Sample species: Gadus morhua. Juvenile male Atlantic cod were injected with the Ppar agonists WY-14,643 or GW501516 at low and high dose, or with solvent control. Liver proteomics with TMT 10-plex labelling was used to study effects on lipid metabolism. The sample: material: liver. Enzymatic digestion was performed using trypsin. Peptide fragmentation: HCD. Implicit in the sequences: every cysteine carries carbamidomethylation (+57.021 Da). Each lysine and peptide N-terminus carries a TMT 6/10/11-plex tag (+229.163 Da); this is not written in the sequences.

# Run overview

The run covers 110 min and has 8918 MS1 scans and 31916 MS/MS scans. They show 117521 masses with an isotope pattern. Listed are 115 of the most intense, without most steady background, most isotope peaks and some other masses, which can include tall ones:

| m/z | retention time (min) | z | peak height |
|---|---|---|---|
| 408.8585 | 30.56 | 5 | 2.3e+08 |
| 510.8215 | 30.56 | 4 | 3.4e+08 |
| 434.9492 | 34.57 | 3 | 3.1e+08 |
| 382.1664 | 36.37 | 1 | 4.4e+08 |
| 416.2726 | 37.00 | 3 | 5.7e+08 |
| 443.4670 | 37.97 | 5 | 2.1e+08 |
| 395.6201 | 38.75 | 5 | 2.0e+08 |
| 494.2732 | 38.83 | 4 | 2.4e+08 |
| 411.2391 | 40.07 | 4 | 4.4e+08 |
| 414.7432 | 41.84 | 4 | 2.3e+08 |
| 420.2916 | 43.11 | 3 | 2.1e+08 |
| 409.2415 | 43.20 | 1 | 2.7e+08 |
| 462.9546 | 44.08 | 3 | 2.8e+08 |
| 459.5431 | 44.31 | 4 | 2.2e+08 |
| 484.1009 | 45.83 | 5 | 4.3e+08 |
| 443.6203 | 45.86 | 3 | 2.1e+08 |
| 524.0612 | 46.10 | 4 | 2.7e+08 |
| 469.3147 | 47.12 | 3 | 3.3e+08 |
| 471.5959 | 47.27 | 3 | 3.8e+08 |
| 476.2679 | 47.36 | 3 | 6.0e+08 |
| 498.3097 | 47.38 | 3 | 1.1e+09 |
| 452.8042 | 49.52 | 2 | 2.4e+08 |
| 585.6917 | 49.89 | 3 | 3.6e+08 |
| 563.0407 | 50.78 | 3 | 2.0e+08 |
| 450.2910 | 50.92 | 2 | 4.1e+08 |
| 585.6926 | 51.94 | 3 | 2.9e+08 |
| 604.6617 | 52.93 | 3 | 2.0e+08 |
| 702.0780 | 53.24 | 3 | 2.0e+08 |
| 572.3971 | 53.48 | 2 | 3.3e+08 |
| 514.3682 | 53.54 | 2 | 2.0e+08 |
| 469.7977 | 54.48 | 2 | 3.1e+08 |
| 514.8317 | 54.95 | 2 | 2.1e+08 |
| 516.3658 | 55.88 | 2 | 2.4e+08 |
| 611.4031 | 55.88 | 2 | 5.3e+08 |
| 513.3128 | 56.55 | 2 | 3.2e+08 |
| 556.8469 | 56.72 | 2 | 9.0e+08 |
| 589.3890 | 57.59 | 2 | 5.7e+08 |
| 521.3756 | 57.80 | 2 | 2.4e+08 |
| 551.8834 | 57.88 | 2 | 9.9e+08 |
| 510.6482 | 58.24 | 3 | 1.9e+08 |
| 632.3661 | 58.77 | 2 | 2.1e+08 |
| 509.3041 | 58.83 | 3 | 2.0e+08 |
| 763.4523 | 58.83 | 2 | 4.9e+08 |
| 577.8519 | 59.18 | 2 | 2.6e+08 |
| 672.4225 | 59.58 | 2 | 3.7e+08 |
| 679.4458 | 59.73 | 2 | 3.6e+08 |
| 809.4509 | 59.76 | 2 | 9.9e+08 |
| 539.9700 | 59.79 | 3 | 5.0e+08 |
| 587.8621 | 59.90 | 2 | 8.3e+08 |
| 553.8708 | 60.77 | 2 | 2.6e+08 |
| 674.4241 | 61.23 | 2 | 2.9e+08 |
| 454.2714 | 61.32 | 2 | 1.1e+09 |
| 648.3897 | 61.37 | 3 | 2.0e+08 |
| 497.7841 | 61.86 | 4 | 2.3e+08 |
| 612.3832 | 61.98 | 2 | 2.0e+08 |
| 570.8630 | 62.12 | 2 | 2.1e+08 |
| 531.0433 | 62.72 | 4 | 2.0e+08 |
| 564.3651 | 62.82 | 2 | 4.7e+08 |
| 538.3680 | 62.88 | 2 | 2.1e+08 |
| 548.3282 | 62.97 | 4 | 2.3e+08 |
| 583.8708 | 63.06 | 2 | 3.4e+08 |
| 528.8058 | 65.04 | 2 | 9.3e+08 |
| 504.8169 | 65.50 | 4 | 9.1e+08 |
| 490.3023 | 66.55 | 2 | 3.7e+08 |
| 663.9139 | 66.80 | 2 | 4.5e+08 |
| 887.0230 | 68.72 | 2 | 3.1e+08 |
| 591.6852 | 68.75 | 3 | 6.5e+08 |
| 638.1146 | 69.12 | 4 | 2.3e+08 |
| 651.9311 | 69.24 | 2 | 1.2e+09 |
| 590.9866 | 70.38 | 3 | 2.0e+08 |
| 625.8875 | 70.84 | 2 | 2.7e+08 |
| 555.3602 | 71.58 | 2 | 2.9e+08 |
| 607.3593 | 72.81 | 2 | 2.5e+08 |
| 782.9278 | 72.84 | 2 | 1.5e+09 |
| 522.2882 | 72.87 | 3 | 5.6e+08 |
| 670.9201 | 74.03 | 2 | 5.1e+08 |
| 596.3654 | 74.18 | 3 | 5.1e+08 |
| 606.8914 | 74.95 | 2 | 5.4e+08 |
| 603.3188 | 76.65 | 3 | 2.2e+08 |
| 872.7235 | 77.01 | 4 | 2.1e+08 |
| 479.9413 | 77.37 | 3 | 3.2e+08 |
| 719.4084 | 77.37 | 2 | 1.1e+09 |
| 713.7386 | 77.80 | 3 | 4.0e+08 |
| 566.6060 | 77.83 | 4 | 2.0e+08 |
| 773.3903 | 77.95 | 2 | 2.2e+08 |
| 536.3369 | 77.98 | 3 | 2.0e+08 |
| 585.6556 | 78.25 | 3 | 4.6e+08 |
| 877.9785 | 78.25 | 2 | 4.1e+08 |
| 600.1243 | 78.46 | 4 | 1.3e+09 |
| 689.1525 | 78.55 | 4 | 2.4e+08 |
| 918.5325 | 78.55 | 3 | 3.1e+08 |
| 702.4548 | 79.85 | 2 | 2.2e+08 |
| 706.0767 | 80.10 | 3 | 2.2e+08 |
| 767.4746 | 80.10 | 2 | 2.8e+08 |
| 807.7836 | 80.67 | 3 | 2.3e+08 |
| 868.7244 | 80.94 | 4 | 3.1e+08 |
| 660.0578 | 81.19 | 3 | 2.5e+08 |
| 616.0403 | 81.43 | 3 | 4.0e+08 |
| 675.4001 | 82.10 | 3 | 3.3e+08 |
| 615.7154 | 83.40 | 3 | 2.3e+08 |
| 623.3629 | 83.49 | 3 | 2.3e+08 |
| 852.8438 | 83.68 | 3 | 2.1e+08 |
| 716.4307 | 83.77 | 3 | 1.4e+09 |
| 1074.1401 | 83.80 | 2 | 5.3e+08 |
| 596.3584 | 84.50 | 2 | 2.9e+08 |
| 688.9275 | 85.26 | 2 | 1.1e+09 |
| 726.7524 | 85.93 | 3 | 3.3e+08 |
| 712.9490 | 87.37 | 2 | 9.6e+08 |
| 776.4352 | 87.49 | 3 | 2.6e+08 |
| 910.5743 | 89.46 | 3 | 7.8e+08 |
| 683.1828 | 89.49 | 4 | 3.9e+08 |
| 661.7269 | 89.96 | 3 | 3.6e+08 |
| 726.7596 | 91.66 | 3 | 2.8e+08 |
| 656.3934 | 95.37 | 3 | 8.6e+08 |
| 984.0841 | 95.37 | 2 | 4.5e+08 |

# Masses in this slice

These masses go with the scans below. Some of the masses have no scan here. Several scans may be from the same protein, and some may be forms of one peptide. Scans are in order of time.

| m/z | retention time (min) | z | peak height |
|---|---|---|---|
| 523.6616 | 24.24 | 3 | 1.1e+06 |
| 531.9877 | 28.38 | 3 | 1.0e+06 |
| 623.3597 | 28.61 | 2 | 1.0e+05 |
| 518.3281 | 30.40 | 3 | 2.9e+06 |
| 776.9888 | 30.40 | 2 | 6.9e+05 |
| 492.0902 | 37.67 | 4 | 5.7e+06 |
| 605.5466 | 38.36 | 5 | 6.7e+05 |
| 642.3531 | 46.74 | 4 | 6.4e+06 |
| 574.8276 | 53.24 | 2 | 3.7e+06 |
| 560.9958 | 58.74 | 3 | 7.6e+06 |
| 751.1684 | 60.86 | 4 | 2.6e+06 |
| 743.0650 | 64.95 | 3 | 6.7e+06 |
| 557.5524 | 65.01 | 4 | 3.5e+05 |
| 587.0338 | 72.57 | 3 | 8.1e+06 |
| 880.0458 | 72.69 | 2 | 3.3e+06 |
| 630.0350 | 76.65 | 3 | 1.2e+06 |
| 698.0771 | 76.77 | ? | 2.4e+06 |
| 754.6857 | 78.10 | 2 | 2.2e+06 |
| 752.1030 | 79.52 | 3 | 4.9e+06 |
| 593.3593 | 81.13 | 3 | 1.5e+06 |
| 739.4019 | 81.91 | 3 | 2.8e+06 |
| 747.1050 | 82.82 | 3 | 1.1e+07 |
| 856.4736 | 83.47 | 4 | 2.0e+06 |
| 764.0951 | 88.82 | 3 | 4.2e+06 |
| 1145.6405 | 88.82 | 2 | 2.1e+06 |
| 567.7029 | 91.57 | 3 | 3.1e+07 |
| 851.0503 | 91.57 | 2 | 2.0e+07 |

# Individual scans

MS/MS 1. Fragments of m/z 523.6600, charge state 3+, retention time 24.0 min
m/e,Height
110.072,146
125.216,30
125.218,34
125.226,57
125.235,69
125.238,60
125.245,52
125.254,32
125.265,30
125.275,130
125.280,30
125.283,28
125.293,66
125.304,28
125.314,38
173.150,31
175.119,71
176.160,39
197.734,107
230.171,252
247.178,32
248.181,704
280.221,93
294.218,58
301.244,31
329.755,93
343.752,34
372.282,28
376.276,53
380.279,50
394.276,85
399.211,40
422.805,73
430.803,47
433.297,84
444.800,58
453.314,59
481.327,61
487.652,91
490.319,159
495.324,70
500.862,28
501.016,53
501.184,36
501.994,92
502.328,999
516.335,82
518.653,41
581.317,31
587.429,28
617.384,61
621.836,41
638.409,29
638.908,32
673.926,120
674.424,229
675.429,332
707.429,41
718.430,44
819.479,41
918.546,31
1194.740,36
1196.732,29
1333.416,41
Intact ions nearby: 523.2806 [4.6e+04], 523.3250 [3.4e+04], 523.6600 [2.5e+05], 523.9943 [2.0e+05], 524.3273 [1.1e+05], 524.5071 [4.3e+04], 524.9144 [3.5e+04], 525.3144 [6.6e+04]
Explained peaks:
ion	m/z
intact tag	230.171
b1 2+	294.218
b2 2+	343.752
y1	376.276
b3 2+	394.276
y2	433.297
b4 2+	444.800
b5 2+	495.324
p-CH4SO 3+	502.328
y3-CH4SO	516.335
b1	587.429
y4-CH4SO	617.384
y5-CH4SO	718.430
y6-CH4SO	819.479
y7-CH4SO	918.546
Leading candidate: KVTTTM[Oxidation]GK, probable
Source protein: 60S ribosomal protein L27 (rpl27, A0A8C5F6E6)

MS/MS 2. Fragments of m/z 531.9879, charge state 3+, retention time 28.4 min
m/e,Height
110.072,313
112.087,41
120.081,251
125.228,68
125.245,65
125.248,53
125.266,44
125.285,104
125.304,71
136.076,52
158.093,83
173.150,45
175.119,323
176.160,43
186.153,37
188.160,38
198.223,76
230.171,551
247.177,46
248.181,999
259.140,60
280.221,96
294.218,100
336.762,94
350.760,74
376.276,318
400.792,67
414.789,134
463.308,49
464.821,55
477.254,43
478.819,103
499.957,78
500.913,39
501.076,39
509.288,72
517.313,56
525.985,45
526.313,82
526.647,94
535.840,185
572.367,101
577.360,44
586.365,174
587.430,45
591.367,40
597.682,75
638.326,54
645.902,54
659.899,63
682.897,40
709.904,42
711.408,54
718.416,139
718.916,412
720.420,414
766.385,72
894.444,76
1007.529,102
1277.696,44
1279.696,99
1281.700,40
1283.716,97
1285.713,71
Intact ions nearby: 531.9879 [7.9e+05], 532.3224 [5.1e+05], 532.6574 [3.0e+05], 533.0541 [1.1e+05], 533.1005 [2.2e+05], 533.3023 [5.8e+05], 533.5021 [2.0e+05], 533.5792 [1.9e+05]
Explained peaks:
ion	m/z
Imm-R-NH3	112.087
Imm-F	120.081
y1-NH3	158.093
y1	175.119
intact tag	230.171
y2-NH3	259.140
b1 2+	294.218
b2 2+	350.760
b3 2+	414.789
b4 2+	478.819
p-H2O 3+	525.985
p-NH3 3+	526.313
p-NH3 3+ 13C	526.647
b5 2+	535.840
b6-H2O 2+	577.360
b6 2+	586.365
b1	587.430
y5	638.326
b7 2+	659.899
y6	766.385
y7	894.444
y8	1007.529
Leading candidate: KIQQNTFTR, secure
Source protein: Filamin B (FLNB, A0A8C5BRU9)

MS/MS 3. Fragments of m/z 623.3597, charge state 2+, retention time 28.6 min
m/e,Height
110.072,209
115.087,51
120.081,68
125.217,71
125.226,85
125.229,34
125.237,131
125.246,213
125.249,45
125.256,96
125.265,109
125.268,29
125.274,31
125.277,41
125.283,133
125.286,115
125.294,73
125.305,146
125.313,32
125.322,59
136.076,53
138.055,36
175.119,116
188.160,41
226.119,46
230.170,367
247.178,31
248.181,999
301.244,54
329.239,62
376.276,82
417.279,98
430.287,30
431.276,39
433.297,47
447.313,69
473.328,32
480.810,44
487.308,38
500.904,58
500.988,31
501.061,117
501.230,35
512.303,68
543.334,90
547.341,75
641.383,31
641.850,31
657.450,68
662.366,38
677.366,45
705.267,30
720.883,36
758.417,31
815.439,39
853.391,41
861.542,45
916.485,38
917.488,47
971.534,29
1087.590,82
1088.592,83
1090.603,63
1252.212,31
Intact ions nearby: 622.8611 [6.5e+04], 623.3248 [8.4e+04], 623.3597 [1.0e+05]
Explained peaks:
ion	m/z
y1	175.119
intact tag	230.170
a1	301.244
b1	329.239
b2	430.287
b3	487.308
b5	641.383
y8	758.417
y9	815.439
y10	916.485
y10 13C	917.488
b9	971.534
Leading candidate: VTGPGVSSGVR as its M+1 isotope, favoured
Source protein: Filamin B (FLNB, A0A8C5BRU9), if the peptide is right

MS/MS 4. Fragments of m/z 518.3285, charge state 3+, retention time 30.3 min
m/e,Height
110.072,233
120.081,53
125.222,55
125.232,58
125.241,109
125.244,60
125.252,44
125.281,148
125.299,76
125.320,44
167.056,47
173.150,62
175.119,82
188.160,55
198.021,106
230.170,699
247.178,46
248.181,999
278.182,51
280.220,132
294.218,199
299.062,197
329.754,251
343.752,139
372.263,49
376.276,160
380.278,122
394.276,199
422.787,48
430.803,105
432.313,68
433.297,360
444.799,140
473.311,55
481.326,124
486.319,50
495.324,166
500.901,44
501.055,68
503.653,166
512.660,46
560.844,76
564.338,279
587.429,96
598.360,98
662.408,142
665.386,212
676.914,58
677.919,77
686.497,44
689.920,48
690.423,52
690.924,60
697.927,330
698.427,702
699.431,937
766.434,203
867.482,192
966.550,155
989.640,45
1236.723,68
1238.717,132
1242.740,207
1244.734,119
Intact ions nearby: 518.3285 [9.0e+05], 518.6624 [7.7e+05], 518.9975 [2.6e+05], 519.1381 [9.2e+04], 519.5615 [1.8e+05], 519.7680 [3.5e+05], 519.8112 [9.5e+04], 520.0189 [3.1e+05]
Compared with scan 1, the neutral mass is about 15.99 Da lighter. The peaks in common include that scan's b1, b1 2+, b2 2+, b3 2+, b4 2+, b5 2+, y1 and y2.
Explained peaks:
ion	m/z
intact tag	230.170
b1 2+	294.218
b2 2+	343.752
y1	376.276
b3 2+	394.276
y2	433.297
b4 2+	444.799
b5-H2O 2+	486.319
b5 2+	495.324
b6 2+	560.844
y3	564.338
b1	587.429
y4	665.386
b2	686.497
y5	766.434
y6	867.482
y7	966.550
b5	989.640
Leading candidate: KVTTTMGK, secure
Source protein: 60S ribosomal protein L27 (rpl27, A0A8C5F6E6)

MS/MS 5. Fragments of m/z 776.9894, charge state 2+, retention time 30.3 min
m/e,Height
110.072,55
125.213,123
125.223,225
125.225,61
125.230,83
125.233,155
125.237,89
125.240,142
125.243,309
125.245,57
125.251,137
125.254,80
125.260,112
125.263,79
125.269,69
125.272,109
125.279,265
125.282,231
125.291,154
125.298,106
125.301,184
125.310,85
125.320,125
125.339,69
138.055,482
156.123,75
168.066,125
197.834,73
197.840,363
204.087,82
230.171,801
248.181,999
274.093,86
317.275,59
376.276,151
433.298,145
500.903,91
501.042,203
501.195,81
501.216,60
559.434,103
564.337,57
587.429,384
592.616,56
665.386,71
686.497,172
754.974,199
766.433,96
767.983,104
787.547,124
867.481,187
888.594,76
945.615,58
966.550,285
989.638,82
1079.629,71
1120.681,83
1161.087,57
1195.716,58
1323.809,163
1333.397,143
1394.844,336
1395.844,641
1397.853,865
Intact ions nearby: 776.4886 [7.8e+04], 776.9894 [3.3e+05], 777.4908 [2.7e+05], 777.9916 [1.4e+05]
Same neutral mass as scan 4, at another charge and at about the same time. Recurring here: scan 4's b5, y1, y2, y3, y4, y5, y6 and y7.
Explained peaks:
ion	m/z
intact tag	230.171
y1	376.276
y2	433.298
a1	559.434
y3	564.337
b1	587.429
y4	665.386
b2	686.497
y5	766.433
p-H2O 2+	767.983
b3	787.547
y6	867.481
b4	888.594
y7	966.550
b5	989.638
b6	1120.681
Leading candidate: KVTTTMGK, secure
Source protein: 60S ribosomal protein L27 (rpl27, A0A8C5F6E6)

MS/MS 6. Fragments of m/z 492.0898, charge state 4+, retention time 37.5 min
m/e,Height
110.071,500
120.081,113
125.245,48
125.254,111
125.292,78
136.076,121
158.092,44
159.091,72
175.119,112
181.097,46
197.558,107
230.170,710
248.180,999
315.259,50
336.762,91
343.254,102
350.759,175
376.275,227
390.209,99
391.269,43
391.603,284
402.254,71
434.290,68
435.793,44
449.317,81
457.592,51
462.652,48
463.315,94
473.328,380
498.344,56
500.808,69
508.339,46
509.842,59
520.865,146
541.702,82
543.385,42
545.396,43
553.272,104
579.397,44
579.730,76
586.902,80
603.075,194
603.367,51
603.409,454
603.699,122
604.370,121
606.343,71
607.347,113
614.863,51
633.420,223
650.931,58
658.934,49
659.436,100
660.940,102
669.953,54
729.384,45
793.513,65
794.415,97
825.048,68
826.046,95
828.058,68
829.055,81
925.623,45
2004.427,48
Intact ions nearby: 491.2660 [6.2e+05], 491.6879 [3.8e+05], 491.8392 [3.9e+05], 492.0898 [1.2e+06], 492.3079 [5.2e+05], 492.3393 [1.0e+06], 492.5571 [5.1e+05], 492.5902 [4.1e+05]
Explained peaks:
ion	m/z
intact tag	230.170
a1	315.259
b1	343.254
b2 2+	350.759
y1	376.275
b5 2+	463.315
y2	473.328
b8 3+	498.344
y5 2+	520.865
y9 3+	541.702
y8 2+	633.420
b5	925.623
Leading candidate: LKPGAPLKPK, secure
Source protein: Filamin B (FLNB, A0A8C5BRU9)

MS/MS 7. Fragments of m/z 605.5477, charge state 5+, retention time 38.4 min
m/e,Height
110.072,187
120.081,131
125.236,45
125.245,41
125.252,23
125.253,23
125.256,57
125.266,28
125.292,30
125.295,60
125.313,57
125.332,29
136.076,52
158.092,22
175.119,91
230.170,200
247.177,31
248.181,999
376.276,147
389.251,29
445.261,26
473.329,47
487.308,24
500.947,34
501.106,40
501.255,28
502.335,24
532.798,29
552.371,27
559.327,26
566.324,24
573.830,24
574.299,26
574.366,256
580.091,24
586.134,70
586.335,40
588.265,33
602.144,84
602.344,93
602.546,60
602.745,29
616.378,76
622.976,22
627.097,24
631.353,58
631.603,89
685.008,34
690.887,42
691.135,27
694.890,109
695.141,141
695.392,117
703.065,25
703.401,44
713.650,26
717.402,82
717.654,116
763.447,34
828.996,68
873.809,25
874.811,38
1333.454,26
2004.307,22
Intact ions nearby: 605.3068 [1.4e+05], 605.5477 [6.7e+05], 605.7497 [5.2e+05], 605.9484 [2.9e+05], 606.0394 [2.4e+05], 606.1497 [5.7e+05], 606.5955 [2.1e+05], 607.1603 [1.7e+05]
Explained peaks:
ion	m/z
Imm-H	110.072
Imm-F	120.081
y1-NH3	158.092
y1	175.119
intact tag	230.170
y3	389.251
y4	502.335
y5	616.378
y6	763.447
Leading candidate: VKASGPGLSQAVSNRPNHFNILTR as its M+2 isotope, uncertain / VKASGPGLSQAVSN[Deamidated]RPNHFNILTR as its M+1 isotope, outside chance / VKASGPGLSQAVSNRPN[Deamidated]HFNILTR as its M+1 isotope, outside chance
Source protein: Filamin B (FLNB, A0A8C5BRU9), if the peptide is right

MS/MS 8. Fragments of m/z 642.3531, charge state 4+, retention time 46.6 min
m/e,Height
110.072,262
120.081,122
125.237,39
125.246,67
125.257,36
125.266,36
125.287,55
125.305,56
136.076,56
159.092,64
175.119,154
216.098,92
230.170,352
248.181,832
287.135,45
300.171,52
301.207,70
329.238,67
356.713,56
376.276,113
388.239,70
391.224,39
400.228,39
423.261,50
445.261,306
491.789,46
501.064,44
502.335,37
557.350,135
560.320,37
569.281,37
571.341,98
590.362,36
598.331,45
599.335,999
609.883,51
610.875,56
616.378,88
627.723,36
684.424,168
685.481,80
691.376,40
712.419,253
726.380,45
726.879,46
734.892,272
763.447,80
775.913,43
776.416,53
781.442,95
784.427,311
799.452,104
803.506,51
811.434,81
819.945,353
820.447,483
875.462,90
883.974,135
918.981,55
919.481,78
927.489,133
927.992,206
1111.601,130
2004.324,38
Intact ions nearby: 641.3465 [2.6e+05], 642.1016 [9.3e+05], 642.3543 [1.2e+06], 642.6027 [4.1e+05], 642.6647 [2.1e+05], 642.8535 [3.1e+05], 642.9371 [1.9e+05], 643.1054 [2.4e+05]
Explained peaks:
ion	m/z
Imm-H	110.072
Imm-F	120.081
y1	175.119
int. SQ	216.098
intact tag	230.170
int. SQA	287.135
b1	301.207
b2	388.239
b3	445.261
y4	502.335
a5	571.341
b5	599.335
y5	616.378
a6	684.424
y11 2+	691.376
b6	712.419
b19 3+	726.380
y12 2+	734.892
y6	763.447
y13-NH3 2+	775.913
y13-NH3 2+ 13C	776.416
b7-H2O	781.442
y13 2+	784.427
b7	799.452
y14-NH3 2+	811.434
y14 2+	819.945
y14 2+ 13C	820.447
y15-NH3 2+	875.462
y15 2+	883.974
y16-NH3 2+	918.981
y16-NH3 2+ 13C	919.481
y16 2+	927.489
y16 2+ 13C	927.992
y9	1111.601
Leading candidate: ASGPGLSQAVSNRPNHFNILTR as its M+1 isotope, secure
Source protein: Filamin B (FLNB, A0A8C5BRU9)

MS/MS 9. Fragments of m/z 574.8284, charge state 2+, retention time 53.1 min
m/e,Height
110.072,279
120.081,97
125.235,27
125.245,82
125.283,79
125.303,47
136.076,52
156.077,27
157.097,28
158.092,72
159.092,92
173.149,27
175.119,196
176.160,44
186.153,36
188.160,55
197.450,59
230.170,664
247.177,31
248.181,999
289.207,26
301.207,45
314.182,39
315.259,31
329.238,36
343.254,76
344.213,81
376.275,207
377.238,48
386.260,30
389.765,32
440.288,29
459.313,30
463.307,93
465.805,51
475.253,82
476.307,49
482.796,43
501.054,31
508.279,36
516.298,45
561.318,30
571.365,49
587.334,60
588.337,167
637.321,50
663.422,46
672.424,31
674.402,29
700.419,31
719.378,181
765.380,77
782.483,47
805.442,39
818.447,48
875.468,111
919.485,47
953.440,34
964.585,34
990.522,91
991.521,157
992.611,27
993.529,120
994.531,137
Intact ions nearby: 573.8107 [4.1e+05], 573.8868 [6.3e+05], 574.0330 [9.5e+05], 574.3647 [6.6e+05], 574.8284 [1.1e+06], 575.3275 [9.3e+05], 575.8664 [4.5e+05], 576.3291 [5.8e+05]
Explained peaks:
ion	m/z
y1-NH3	158.092
y1	175.119
intact tag	230.170
y3-NH3	314.182
b1	344.213
b2	475.253
y5	561.318
b3	588.337
y6	674.402
b4	719.378
y7	805.442
b5	818.447
b6	875.468
Leading candidate: NMLMVGVR, secure
Source protein: Filamin B (FLNB, A0A8C5BRU9)

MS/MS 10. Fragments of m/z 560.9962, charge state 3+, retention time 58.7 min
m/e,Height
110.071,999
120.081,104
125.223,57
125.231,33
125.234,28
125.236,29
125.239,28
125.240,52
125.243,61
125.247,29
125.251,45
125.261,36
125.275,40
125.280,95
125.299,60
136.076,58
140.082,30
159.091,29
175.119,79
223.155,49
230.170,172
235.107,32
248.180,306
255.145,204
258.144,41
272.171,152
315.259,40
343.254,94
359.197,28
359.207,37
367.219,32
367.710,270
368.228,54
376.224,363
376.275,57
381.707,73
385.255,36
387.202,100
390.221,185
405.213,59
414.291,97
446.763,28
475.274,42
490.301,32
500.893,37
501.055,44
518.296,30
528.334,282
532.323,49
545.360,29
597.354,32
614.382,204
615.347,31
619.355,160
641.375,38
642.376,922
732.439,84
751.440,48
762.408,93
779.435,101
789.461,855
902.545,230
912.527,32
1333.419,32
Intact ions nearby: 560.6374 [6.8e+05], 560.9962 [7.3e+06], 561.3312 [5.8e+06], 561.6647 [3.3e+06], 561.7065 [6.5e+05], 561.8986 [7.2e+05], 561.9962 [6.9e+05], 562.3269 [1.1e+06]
Explained peaks:
ion	m/z
Imm-H	110.071
Imm-F	120.081
y1	175.119
intact tag	230.170
int. SF	235.107
y2-NH3	255.145
int. GIS	258.144
y2	272.171
a1	315.259
b1	343.254
y3-NH3	368.228
b5-NH3 2+	381.707
y3	385.255
b5 2+	390.221
int. GISF	405.213
b2	414.291
b6 2+	446.763
b7 2+	475.274
b3	528.334
y4	532.323
a4	614.382
y5	619.355
b4	642.376
y6	732.439
a5	751.440
b5-NH3	762.408
b5	779.435
y7	789.461
y8	902.545
Leading candidate: LANNHIGISFIPR, secure
Source protein: Filamin B (FLNB, A0A8C5BRU9)

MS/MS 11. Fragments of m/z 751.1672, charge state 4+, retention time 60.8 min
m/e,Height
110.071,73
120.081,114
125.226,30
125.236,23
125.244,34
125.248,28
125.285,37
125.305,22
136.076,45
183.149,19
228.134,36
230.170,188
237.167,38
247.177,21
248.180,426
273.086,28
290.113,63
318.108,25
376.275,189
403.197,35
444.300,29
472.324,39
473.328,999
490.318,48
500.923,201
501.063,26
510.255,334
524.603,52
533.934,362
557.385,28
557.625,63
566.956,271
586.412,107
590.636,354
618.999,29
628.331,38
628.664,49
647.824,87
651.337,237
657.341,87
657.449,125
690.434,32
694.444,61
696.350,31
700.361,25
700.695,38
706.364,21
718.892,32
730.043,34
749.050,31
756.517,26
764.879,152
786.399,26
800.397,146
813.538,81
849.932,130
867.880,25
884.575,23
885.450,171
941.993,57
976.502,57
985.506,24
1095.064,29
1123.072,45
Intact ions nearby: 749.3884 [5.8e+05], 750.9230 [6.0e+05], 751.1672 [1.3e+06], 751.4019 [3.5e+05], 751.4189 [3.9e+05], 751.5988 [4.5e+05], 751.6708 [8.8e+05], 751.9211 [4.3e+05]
Explained peaks:
ion	m/z
Imm-H	110.071
Imm-F	120.081
Imm-Y	136.076
int. AGV	228.134
intact tag	230.170
y2 2+	237.167
y1	376.275
y2	473.328
b11 3+	510.255
b12 3+	533.934
b13 3+	566.956
y3	586.412
b14 3+	590.636
b15 3+	628.331
b15 3+ 13C	628.664
b9 2+	647.824
b16 3+	657.341
y4	657.449
b10 2+	696.350
b17 3+	706.364
b18 3+	730.043
b19 3+	749.050
y5	756.517
b11 2+	764.879
b12 2+	800.397
y6	813.538
b13 2+	849.932
y7	884.575
b14 2+	885.450
b15 2+	941.993
b16-H2O 2+	976.502
b16 2+	985.506
b19 2+	1123.072
Leading candidate: CTYRPTQTGPHAVAISFAGVAIPK as its M+1 isotope, secure
Source protein: Filamin B (FLNB, A0A8C5BRU9)

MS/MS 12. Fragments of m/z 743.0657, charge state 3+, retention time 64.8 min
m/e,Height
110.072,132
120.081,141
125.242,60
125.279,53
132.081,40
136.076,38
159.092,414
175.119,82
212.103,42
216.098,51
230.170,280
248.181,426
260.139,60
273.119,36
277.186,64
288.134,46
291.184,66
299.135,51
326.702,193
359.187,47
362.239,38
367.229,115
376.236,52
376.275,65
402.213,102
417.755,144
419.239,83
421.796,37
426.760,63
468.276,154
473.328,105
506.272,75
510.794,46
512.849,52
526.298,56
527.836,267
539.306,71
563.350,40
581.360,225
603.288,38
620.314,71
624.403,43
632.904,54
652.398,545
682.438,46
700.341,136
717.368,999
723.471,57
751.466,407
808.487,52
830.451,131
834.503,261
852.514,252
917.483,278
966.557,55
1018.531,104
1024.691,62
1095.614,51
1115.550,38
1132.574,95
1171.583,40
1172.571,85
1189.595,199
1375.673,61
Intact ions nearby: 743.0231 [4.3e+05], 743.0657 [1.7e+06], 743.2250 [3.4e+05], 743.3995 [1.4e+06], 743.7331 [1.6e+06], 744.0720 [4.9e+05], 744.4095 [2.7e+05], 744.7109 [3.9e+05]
Explained peaks:
ion	m/z
Imm-H	110.072
Imm-F	120.081
Imm-W	159.092
y1	175.119
int. PN	212.103
int. NT	216.098
intact tag	230.170
int. TW-CO	260.139
int. GNT	273.119
int. TW	288.134
b3 2+	291.184
int. PNS	299.135
b4 2+	326.702
y6 2+	359.187
b1	367.229
b5 2+	376.236
y3-NH3	402.213
b6-H2O 2+	417.755
y3	419.239
b6 2+	426.760
b2	468.276
y4	506.272
b7-H2O 2+	510.794
b8-H2O 2+	539.306
b3-H2O	563.350
b3	581.360
y5-NH3	603.288
y5	620.314
a4	624.403
b4	652.398
y6-NH3	700.341
y6	717.368
a5	723.471
b5	751.466
y7	830.451
b6-H2O	834.503
b6	852.514
y8	917.483
y9	1018.531
b8	1095.614
y10-NH3	1115.550
y10	1132.574
y11-H2O	1171.583
y11-NH3	1172.571
y11	1189.595
y12	1375.673
Leading candidate: HTLAVTWGNTSIPNSPFR, secure
Source protein: Filamin B (FLNB, A0A8C5BRU9)

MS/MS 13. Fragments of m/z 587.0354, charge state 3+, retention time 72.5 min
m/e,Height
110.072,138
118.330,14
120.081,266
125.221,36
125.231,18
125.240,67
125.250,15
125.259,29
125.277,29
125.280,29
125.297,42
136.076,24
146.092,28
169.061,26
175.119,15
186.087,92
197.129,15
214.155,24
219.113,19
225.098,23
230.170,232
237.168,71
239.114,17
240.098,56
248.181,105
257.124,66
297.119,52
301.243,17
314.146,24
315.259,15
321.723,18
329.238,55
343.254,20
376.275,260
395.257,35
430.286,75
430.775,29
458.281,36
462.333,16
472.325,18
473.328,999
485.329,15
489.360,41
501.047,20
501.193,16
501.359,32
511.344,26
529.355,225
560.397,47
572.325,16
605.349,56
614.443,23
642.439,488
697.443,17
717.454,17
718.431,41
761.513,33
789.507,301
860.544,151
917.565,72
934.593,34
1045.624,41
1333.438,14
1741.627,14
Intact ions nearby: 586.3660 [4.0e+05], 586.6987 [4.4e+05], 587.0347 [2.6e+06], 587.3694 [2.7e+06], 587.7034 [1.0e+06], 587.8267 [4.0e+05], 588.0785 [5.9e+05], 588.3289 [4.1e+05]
Explained peaks:
ion	m/z
Imm-F	120.081
int. GQ	186.087
int. FA	219.113
intact tag	230.170
y2 2+	237.168
int. QQ	257.124
a1	301.243
int. GQQ	314.146
b1	329.238
y1	376.275
b2	430.286
y2	473.328
a3	501.359
b3-H2O	511.344
b3	529.355
a4	614.443
b4	642.439
y4-NH3	697.443
a5	761.513
b5	789.507
b6	860.544
b7	917.565
b8	1045.624
Leading candidate: VTVLFAGQQIPK, secure
Source protein: Filamin B (FLNB, A0A8C5BRU9)

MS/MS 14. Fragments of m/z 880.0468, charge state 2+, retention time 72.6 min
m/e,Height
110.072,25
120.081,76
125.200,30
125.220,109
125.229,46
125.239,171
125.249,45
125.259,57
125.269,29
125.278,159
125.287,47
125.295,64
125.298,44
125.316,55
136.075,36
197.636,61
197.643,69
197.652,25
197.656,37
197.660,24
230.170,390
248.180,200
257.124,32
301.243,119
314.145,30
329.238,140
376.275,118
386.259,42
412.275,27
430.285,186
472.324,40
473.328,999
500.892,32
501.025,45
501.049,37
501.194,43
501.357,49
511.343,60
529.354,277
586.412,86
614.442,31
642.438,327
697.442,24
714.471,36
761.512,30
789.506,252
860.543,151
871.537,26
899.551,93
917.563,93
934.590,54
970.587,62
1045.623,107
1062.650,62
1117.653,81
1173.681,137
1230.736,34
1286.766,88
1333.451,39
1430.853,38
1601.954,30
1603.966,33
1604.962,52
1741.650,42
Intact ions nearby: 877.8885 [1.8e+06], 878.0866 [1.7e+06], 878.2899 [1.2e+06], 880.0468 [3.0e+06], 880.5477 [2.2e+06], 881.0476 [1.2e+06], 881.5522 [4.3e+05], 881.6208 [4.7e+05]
The same neutral mass as scan 13, in a different charge state and at about the same time. The peaks in common include that scan's b3, b4, b5, b6, b7, b8, y1 and y2.
Explained peaks:
ion	m/z
Imm-F	120.081
intact tag	230.170
int. QQ	257.124
a1	301.243
int. GQQ	314.145
b1	329.238
y1	376.275
b2-H2O	412.275
b2	430.285
y2	473.328
a3	501.357
b3-H2O	511.343
b3	529.354
y3	586.412
a4	614.442
b4	642.438
y4-NH3	697.442
y4	714.471
a5	761.512
b5	789.506
b6	860.543
p-NH3 2+	871.537
y6	899.551
b7	917.563
y7	970.587
b8	1045.623
y8	1117.653
b9	1173.681
y9	1230.736
b10	1286.766
y11	1430.853
Leading candidate: VTVLFAGQQIPK, secure
Source protein: Filamin B (FLNB, A0A8C5BRU9)

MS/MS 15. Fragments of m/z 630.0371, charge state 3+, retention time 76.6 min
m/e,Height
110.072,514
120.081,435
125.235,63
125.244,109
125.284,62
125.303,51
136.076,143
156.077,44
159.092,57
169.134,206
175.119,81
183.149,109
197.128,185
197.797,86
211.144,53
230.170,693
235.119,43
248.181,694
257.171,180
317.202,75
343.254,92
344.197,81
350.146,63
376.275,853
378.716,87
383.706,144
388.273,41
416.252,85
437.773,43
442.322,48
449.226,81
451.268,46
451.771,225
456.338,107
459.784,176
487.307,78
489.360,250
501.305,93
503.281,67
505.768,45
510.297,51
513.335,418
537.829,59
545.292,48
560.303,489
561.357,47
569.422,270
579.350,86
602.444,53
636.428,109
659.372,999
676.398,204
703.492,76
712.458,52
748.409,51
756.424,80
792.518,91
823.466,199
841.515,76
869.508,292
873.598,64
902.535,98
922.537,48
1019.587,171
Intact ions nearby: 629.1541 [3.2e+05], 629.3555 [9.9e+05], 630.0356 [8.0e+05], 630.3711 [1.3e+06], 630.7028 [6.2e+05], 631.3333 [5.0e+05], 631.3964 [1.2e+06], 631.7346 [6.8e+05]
Explained peaks:
ion	m/z
Imm-H	110.072
Imm-F	120.081
Imm-Y	136.076
Imm-W	159.092
int. VP-CO	169.134
int. PI-CO	183.149
int. VP	197.128
int. PI	211.144
intact tag	230.170
y2 2+	257.171
b1	317.202
int. PVF	344.197
y1	376.275
b2	503.281
y6 2+	510.297
y2	513.335
b3	560.303
b4	659.372
y3	676.398
b5	756.424
y4	823.466
a6	841.515
b6	869.508
y5	922.537
y6	1019.587
Leading candidate: SWGVPIPVFYHK, secure
Source protein: isoleucine--tRNA ligase (iars2, A0A8C5C391)

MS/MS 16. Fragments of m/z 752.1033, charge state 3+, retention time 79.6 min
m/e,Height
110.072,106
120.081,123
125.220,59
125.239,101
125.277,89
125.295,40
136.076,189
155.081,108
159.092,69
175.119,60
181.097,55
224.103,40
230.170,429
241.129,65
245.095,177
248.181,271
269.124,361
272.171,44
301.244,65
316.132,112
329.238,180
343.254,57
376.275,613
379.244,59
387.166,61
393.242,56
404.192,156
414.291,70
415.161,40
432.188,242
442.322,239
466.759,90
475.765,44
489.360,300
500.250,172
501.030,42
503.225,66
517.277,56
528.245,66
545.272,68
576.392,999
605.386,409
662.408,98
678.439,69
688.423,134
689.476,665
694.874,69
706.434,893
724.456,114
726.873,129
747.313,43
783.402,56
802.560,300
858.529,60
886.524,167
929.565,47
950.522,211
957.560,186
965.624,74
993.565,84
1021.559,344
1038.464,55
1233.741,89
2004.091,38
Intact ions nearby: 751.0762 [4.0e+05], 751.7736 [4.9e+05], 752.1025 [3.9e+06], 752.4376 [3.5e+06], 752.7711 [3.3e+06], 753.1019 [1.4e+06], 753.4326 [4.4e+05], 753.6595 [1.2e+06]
Explained peaks:
ion	m/z
Imm-Y	136.076
int. PG	155.081
intact tag	230.170
int. PM[Oxidation]	245.095
int. PGN	269.124
a1	301.244
int. PM[Oxidation]A	316.132
b1	329.238
y1	376.275
int. PGNY	432.188
b2	442.322
y2	489.360
int. PGNYL	545.272
y3	576.392
b3	605.386
a4	678.439
b4-H2O	688.423
y4	689.476
b4	706.434
y5	802.560
b6-CH4SO	886.524
b6	950.522
b7-CH4SO	957.560
y6	965.624
a7	993.565
b7	1021.559
y9	1233.741
Leading candidate: VLYTPM[Oxidation]APGNYLISIK, secure
Source protein: Filamin B (FLNB, A0A8C5BRU9)

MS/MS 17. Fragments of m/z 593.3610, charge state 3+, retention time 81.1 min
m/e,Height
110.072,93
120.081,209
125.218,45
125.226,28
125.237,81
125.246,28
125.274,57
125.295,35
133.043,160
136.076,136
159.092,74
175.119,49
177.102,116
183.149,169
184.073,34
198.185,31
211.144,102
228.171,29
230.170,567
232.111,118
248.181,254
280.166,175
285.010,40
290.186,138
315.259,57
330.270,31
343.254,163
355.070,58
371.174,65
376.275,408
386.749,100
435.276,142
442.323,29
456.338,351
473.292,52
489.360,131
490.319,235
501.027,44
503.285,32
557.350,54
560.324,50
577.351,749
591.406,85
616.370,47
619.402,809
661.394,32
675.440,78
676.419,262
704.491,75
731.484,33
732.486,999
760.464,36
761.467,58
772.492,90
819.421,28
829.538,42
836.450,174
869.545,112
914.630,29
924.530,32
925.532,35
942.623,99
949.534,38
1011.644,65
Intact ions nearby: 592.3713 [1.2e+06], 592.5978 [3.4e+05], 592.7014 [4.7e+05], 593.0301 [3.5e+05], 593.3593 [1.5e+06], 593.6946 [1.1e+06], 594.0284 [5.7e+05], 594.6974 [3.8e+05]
Explained peaks:
ion	m/z
Imm-C(cam)	133.043
Imm-Y	136.076
int. LP-CO	183.149
int. LP	211.144
intact tag	230.170
a1	315.259
b1	343.254
int. PLC	371.174
y1	376.275
b2	456.338
y2-NH3	473.292
y2	490.319
y3-NH3	560.324
y3	577.351
a3	591.406
b3	619.402
y4	676.419
a4	704.491
b4	732.486
y5-NH3	819.421
b5	829.538
y5	836.450
a6	914.630
b6	942.623
y6	949.534
Leading candidate: LLYLPLCVSNK, secure
Source protein: WAS protein family homolog 1 (A0A8C5AG38)

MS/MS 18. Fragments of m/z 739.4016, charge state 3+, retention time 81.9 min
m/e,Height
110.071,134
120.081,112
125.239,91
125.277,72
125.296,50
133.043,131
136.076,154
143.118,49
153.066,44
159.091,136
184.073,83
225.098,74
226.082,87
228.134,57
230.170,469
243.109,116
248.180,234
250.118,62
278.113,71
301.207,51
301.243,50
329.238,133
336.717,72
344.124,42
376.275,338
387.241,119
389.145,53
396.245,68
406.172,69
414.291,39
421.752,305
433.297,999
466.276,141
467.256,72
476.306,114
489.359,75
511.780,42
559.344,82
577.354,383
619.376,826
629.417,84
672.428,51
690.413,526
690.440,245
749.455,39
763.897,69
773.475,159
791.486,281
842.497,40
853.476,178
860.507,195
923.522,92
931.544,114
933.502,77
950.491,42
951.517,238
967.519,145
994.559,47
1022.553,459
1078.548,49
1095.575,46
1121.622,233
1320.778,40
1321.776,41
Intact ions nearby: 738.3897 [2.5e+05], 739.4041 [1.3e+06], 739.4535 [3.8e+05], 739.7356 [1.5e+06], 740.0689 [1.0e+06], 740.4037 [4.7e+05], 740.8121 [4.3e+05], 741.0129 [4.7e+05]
Explained peaks:
ion	m/z
Imm-F	120.081
Imm-C(cam)	133.043
Imm-Y	136.076
Imm-W	159.091
int. VQ	228.134
intact tag	230.170
int. QN	243.109
int. NY-CO	250.118
int. NY	278.113
a1	301.243
b1	329.238
y1	376.275
int. QNY	406.172
y2	433.297
b2	476.306
b3-H2O	559.344
b3	577.354
y3	619.376
b4-H2O	672.428
y4	690.413
b4	690.440
b5-H2O	773.475
b5	791.486
y5	853.476
a6	923.522
b6-H2O	933.502
y6-NH3	950.491
b6	951.517
y6	967.519
a7	994.559
b7	1022.553
y7-NH3	1078.548
y7	1095.575
b8	1121.622
Leading candidate: VFTLTCAVQNYAWGK, secure
Source protein: Mannose-6-phosphate isomerase (A0A8C4ZX03)

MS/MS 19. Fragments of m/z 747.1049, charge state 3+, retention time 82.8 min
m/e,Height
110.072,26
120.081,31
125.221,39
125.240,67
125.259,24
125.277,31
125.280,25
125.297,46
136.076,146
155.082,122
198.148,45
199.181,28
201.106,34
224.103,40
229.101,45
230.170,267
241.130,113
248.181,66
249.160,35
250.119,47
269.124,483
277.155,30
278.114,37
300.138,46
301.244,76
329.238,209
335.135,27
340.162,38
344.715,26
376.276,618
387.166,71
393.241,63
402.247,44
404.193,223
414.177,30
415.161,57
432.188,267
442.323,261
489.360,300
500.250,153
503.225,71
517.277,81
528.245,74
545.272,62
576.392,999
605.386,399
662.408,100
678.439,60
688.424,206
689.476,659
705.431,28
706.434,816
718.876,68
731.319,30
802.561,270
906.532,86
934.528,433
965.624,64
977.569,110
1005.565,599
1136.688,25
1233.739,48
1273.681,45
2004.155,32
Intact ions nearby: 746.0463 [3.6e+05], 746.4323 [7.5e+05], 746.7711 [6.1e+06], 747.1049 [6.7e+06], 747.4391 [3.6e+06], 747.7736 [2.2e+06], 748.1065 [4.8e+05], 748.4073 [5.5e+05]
Explained peaks:
ion	m/z
Imm-Y	136.076
int. PG	155.082
int. PM-CO	201.106
int. PM	229.101
intact tag	230.170
int. LY-CO	249.160
int. NY-CO	250.119
int. PGN	269.124
int. LY	277.155
int. NY	278.114
int. PMA	300.138
a1	301.244
b1	329.238
int. GNY	335.135
int. APGN	340.162
y1	376.276
int. PGNY	432.188
b2	442.323
y2	489.360
int. PGNYL	545.272
y3	576.392
b3	605.386
a4	678.439
b4-H2O	688.424
y4	689.476
b4	706.434
y5	802.561
a6	906.532
b6	934.528
y6	965.624
a7	977.569
b7	1005.565
y8	1136.688
y9	1233.739
b10	1273.681
Leading candidate: VLYTPMAPGNYLISIK as its M+1 isotope, secure
Source protein: Filamin B (FLNB, A0A8C5BRU9)

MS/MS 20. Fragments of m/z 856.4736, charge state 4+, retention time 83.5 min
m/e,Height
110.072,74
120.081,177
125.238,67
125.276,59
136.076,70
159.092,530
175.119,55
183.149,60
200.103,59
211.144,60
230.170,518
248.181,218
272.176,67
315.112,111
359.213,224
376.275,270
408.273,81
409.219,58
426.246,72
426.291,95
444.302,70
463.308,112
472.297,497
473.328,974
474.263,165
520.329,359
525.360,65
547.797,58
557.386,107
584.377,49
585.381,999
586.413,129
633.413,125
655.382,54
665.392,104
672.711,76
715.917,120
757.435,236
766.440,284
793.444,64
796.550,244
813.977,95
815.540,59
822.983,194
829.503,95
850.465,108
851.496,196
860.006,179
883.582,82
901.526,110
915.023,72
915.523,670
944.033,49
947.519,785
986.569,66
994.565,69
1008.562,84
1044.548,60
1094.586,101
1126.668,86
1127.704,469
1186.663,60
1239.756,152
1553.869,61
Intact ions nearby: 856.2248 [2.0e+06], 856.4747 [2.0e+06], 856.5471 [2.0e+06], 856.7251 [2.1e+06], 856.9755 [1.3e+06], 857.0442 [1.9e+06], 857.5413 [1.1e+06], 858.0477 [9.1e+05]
Explained peaks:
ion	m/z
Imm-F	120.081
Imm-W	159.092
int. AQ	200.103
intact tag	230.170
int. PGC	315.112
y1	376.275
b3 2+	408.273
y2	463.308
y7 2+	474.263
y3	520.329
y8 2+	547.797
y4	633.413
b8 2+	665.392
b9 2+	715.917
b10-H2O 2+	757.435
b10 2+	766.440
y5	793.444
b11-H2O 2+	813.977
b3	815.540
b11 2+	822.983
y6	850.465
b12 2+	851.496
b13 2+	915.523
y7	947.519
b14 2+	1008.562
y8	1094.586
Leading candidate: IKDNLTGETTLGQWIAQFPGCLGSK as its M+1 isotope, probable
Source protein: Mannose-6-phosphate isomerase (A0A8C4ZX03)

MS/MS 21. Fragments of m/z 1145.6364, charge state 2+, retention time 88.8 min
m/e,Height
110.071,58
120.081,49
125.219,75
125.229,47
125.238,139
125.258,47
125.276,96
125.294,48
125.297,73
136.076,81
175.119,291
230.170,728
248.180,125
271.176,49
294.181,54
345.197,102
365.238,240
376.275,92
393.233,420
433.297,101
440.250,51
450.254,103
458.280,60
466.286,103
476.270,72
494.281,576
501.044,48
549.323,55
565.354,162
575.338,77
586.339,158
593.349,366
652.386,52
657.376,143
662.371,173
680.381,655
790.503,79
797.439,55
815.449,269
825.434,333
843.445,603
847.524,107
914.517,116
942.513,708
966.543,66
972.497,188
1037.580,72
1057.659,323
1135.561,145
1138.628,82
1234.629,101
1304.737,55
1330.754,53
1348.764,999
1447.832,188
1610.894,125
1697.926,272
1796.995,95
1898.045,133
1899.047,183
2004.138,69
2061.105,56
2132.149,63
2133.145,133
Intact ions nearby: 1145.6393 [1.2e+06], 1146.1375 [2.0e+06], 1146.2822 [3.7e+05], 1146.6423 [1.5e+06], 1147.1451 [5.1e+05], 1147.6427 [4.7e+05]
Explained peaks:
ion	m/z
Imm-Y	136.076
y1	175.119
intact tag	230.170
y2-NH3	271.176
a1	365.238
b1	393.233
int. PLTAG	440.250
a2	466.286
b2-H2O	476.270
b2	494.281
a3	565.354
b3-H2O	575.338
b3	593.349
a4	652.386
b4-H2O	662.371
b4	680.381
y14-NH3 2+	797.439
a5	815.449
b5-H2O	825.434
b5	843.445
a6	914.517
b6	942.513
y8	966.543
y9	1037.580
y10	1138.628
y12-H2O	1330.754
y12	1348.764
y13	1447.832
y14	1610.894
y15	1697.926
y16	1796.995
y17	1898.045
y17 13C	1899.047
Leading candidate: YTVSYVPLTAGMYTLLLR, secure
Source protein: Filamin B (FLNB, A0A8C5BRU9)

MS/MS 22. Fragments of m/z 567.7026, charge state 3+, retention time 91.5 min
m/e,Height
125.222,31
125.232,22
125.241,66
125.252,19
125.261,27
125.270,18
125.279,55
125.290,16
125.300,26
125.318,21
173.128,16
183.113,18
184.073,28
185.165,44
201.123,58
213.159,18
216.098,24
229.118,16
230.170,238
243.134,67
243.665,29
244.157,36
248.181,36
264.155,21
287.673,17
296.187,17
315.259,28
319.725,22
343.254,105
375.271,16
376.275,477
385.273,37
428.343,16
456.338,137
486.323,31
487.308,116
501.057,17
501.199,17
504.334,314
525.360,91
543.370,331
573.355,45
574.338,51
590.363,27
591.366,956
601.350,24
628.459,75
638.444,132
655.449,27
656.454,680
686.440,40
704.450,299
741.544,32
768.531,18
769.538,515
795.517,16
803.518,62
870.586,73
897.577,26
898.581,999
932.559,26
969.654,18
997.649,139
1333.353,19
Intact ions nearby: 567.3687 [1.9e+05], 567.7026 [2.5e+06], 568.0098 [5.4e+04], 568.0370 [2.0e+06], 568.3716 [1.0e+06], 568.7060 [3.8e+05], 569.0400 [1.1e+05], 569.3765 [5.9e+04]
Explained peaks:
ion	m/z
int. IS-CO	173.128
int. IS-H2O	183.113
int. VL-CO	185.165
int. IS	201.123
int. VL	213.159
int. SQ	216.098
int. EV	229.118
intact tag	230.170
int. LE	243.134
y2-NH3 2+	244.157
y3-NH3 2+	287.673
y3 2+	296.187
a1	315.259
b1	343.254
y1	376.275
a2	428.343
b2	456.338
y2-H2O	486.323
y2-NH3	487.308
y2	504.334
b3-H2O	525.360
b3	543.370
y3-H2O	573.355
y3-NH3	574.338
y3	591.366
a4	628.459
b4-H2O	638.444
b4	656.454
y4-H2O	686.440
y4	704.450
a5	741.544
b5	769.538
y5	803.518
a6	870.586
b6	898.581
y6	932.559
a7	969.654
b7	997.649
Leading candidate: LISLLEVLSQK, secure
Source protein: Filamin B (FLNB, A0A8C5BRU9)

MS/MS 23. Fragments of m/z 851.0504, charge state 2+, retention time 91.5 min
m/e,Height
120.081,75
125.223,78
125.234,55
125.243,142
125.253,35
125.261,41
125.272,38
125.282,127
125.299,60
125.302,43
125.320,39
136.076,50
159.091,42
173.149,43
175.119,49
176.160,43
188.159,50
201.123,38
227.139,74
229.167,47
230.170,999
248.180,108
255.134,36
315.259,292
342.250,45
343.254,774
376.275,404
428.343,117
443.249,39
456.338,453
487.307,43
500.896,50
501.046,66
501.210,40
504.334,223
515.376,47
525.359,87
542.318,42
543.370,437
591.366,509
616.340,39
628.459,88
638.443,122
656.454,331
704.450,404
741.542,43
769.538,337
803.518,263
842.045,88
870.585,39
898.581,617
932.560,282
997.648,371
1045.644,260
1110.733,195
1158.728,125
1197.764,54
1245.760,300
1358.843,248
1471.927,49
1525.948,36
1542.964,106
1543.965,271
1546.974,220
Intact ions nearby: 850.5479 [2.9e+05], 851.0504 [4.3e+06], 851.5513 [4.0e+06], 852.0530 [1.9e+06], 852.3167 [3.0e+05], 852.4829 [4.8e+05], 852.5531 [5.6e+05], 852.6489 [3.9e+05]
The same neutral mass as scan 22, in a different charge state and at about the same time. Recurring here: that scan's b6, b7, y1, y2, y3, y4, y5 and y6.
Explained peaks:
ion	m/z
int. IS	201.123
intact tag	230.170
a1	315.259
b1	343.254
y1	376.275
a2	428.343
int. SLLE	443.249
b2	456.338
y2-NH3	487.307
y2	504.334
a3	515.376
b3-H2O	525.359
b3	543.370
y3	591.366
a4	628.459
b4-H2O	638.443
b4	656.454
y4	704.450
a5	741.542
b5	769.538
y5	803.518
p-H2O 2+	842.045
a6	870.585
b6	898.581
y6	932.560
b7	997.648
y7	1045.644
b8	1110.733
y8	1158.728
b9	1197.764
y9	1245.760
y10	1358.843
Leading candidate: LISLLEVLSQK, secure
Source protein: Filamin B (FLNB, A0A8C5BRU9)

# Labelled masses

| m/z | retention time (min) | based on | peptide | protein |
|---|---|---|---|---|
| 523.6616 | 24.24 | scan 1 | KVTTTM[Oxidation]GK | rpl27 |
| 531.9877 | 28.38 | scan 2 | KIQQNTFTR | FLNB |
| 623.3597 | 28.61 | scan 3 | VTGPGVSSGVR as its M+1 isotope (uncertain) | FLNB, if the peptide is right |
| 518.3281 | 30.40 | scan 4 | KVTTTMGK | rpl27 |
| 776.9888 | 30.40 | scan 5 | KVTTTMGK | rpl27 |
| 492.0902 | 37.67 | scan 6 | LKPGAPLKPK | FLNB |
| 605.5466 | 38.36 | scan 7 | VKASGPGLSQAVSNRPNHFNILTR as its M+2 isotope (only a guess) | FLNB, if the peptide is right |
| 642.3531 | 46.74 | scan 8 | ASGPGLSQAVSNRPNHFNILTR as its M+1 isotope | FLNB |
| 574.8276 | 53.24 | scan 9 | NMLMVGVR | FLNB |
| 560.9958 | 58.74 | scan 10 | LANNHIGISFIPR | FLNB |
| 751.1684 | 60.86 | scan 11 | CTYRPTQTGPHAVAISFAGVAIPK as its M+1 isotope | FLNB |
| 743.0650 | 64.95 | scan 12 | HTLAVTWGNTSIPNSPFR | FLNB |
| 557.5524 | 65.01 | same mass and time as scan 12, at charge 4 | HTLAVTWGNTSIPNSPFR | FLNB |
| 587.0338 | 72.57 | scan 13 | VTVLFAGQQIPK | FLNB |
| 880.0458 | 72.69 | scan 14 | VTVLFAGQQIPK | FLNB |
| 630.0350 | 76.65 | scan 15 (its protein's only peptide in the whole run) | SWGVPIPVFYHK | iars2 (rests on one peptide) |
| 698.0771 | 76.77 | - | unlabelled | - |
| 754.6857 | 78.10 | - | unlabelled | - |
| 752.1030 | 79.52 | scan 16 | VLYTPM[Oxidation]APGNYLISIK | FLNB |
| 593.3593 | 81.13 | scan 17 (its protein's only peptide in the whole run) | LLYLPLCVSNK | WAS protein family homolog 1 (A0A8C5AG38) (rests on one peptide) |
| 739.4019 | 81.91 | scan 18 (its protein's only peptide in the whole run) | VFTLTCAVQNYAWGK | Mannose-6-phosphate isomerase (A0A8C4ZX03) (rests on one peptide) |
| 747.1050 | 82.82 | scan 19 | VLYTPMAPGNYLISIK as its M+1 isotope | FLNB |
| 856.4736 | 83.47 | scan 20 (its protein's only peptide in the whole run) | IKDNLTGETTLGQWIAQFPGCLGSK as its M+1 isotope | Mannose-6-phosphate isomerase (A0A8C4ZX03) (rests on one peptide) |
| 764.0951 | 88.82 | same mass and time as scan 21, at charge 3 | YTVSYVPLTAGMYTLLLR | FLNB |
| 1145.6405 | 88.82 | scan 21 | YTVSYVPLTAGMYTLLLR | FLNB |
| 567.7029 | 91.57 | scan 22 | LISLLEVLSQK | FLNB |
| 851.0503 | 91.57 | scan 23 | LISLLEVLSQK | FLNB |

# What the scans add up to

- Scans 2, 6, 8, 9, 10, 11, 12, 13, 14, 16, 19, 21, 22 and 23: 11 peptides of Filamin B (FLNB, A0A8C5BRU9). These scans cover residues 38-46, 72-82, 262-271, 346-357, 434-457, 752-769, 1229-1246, 1371-1392, 1962-1974, 2510-2525 and 2614-2621 of its 2673 residues. Scans 3 and 7 may belong here too.
- Scans 18 and 20: 2 peptides of Mannose-6-phosphate isomerase (A0A8C4ZX03). These scans cover residues 6-20 and 61-85 of its 420 residues.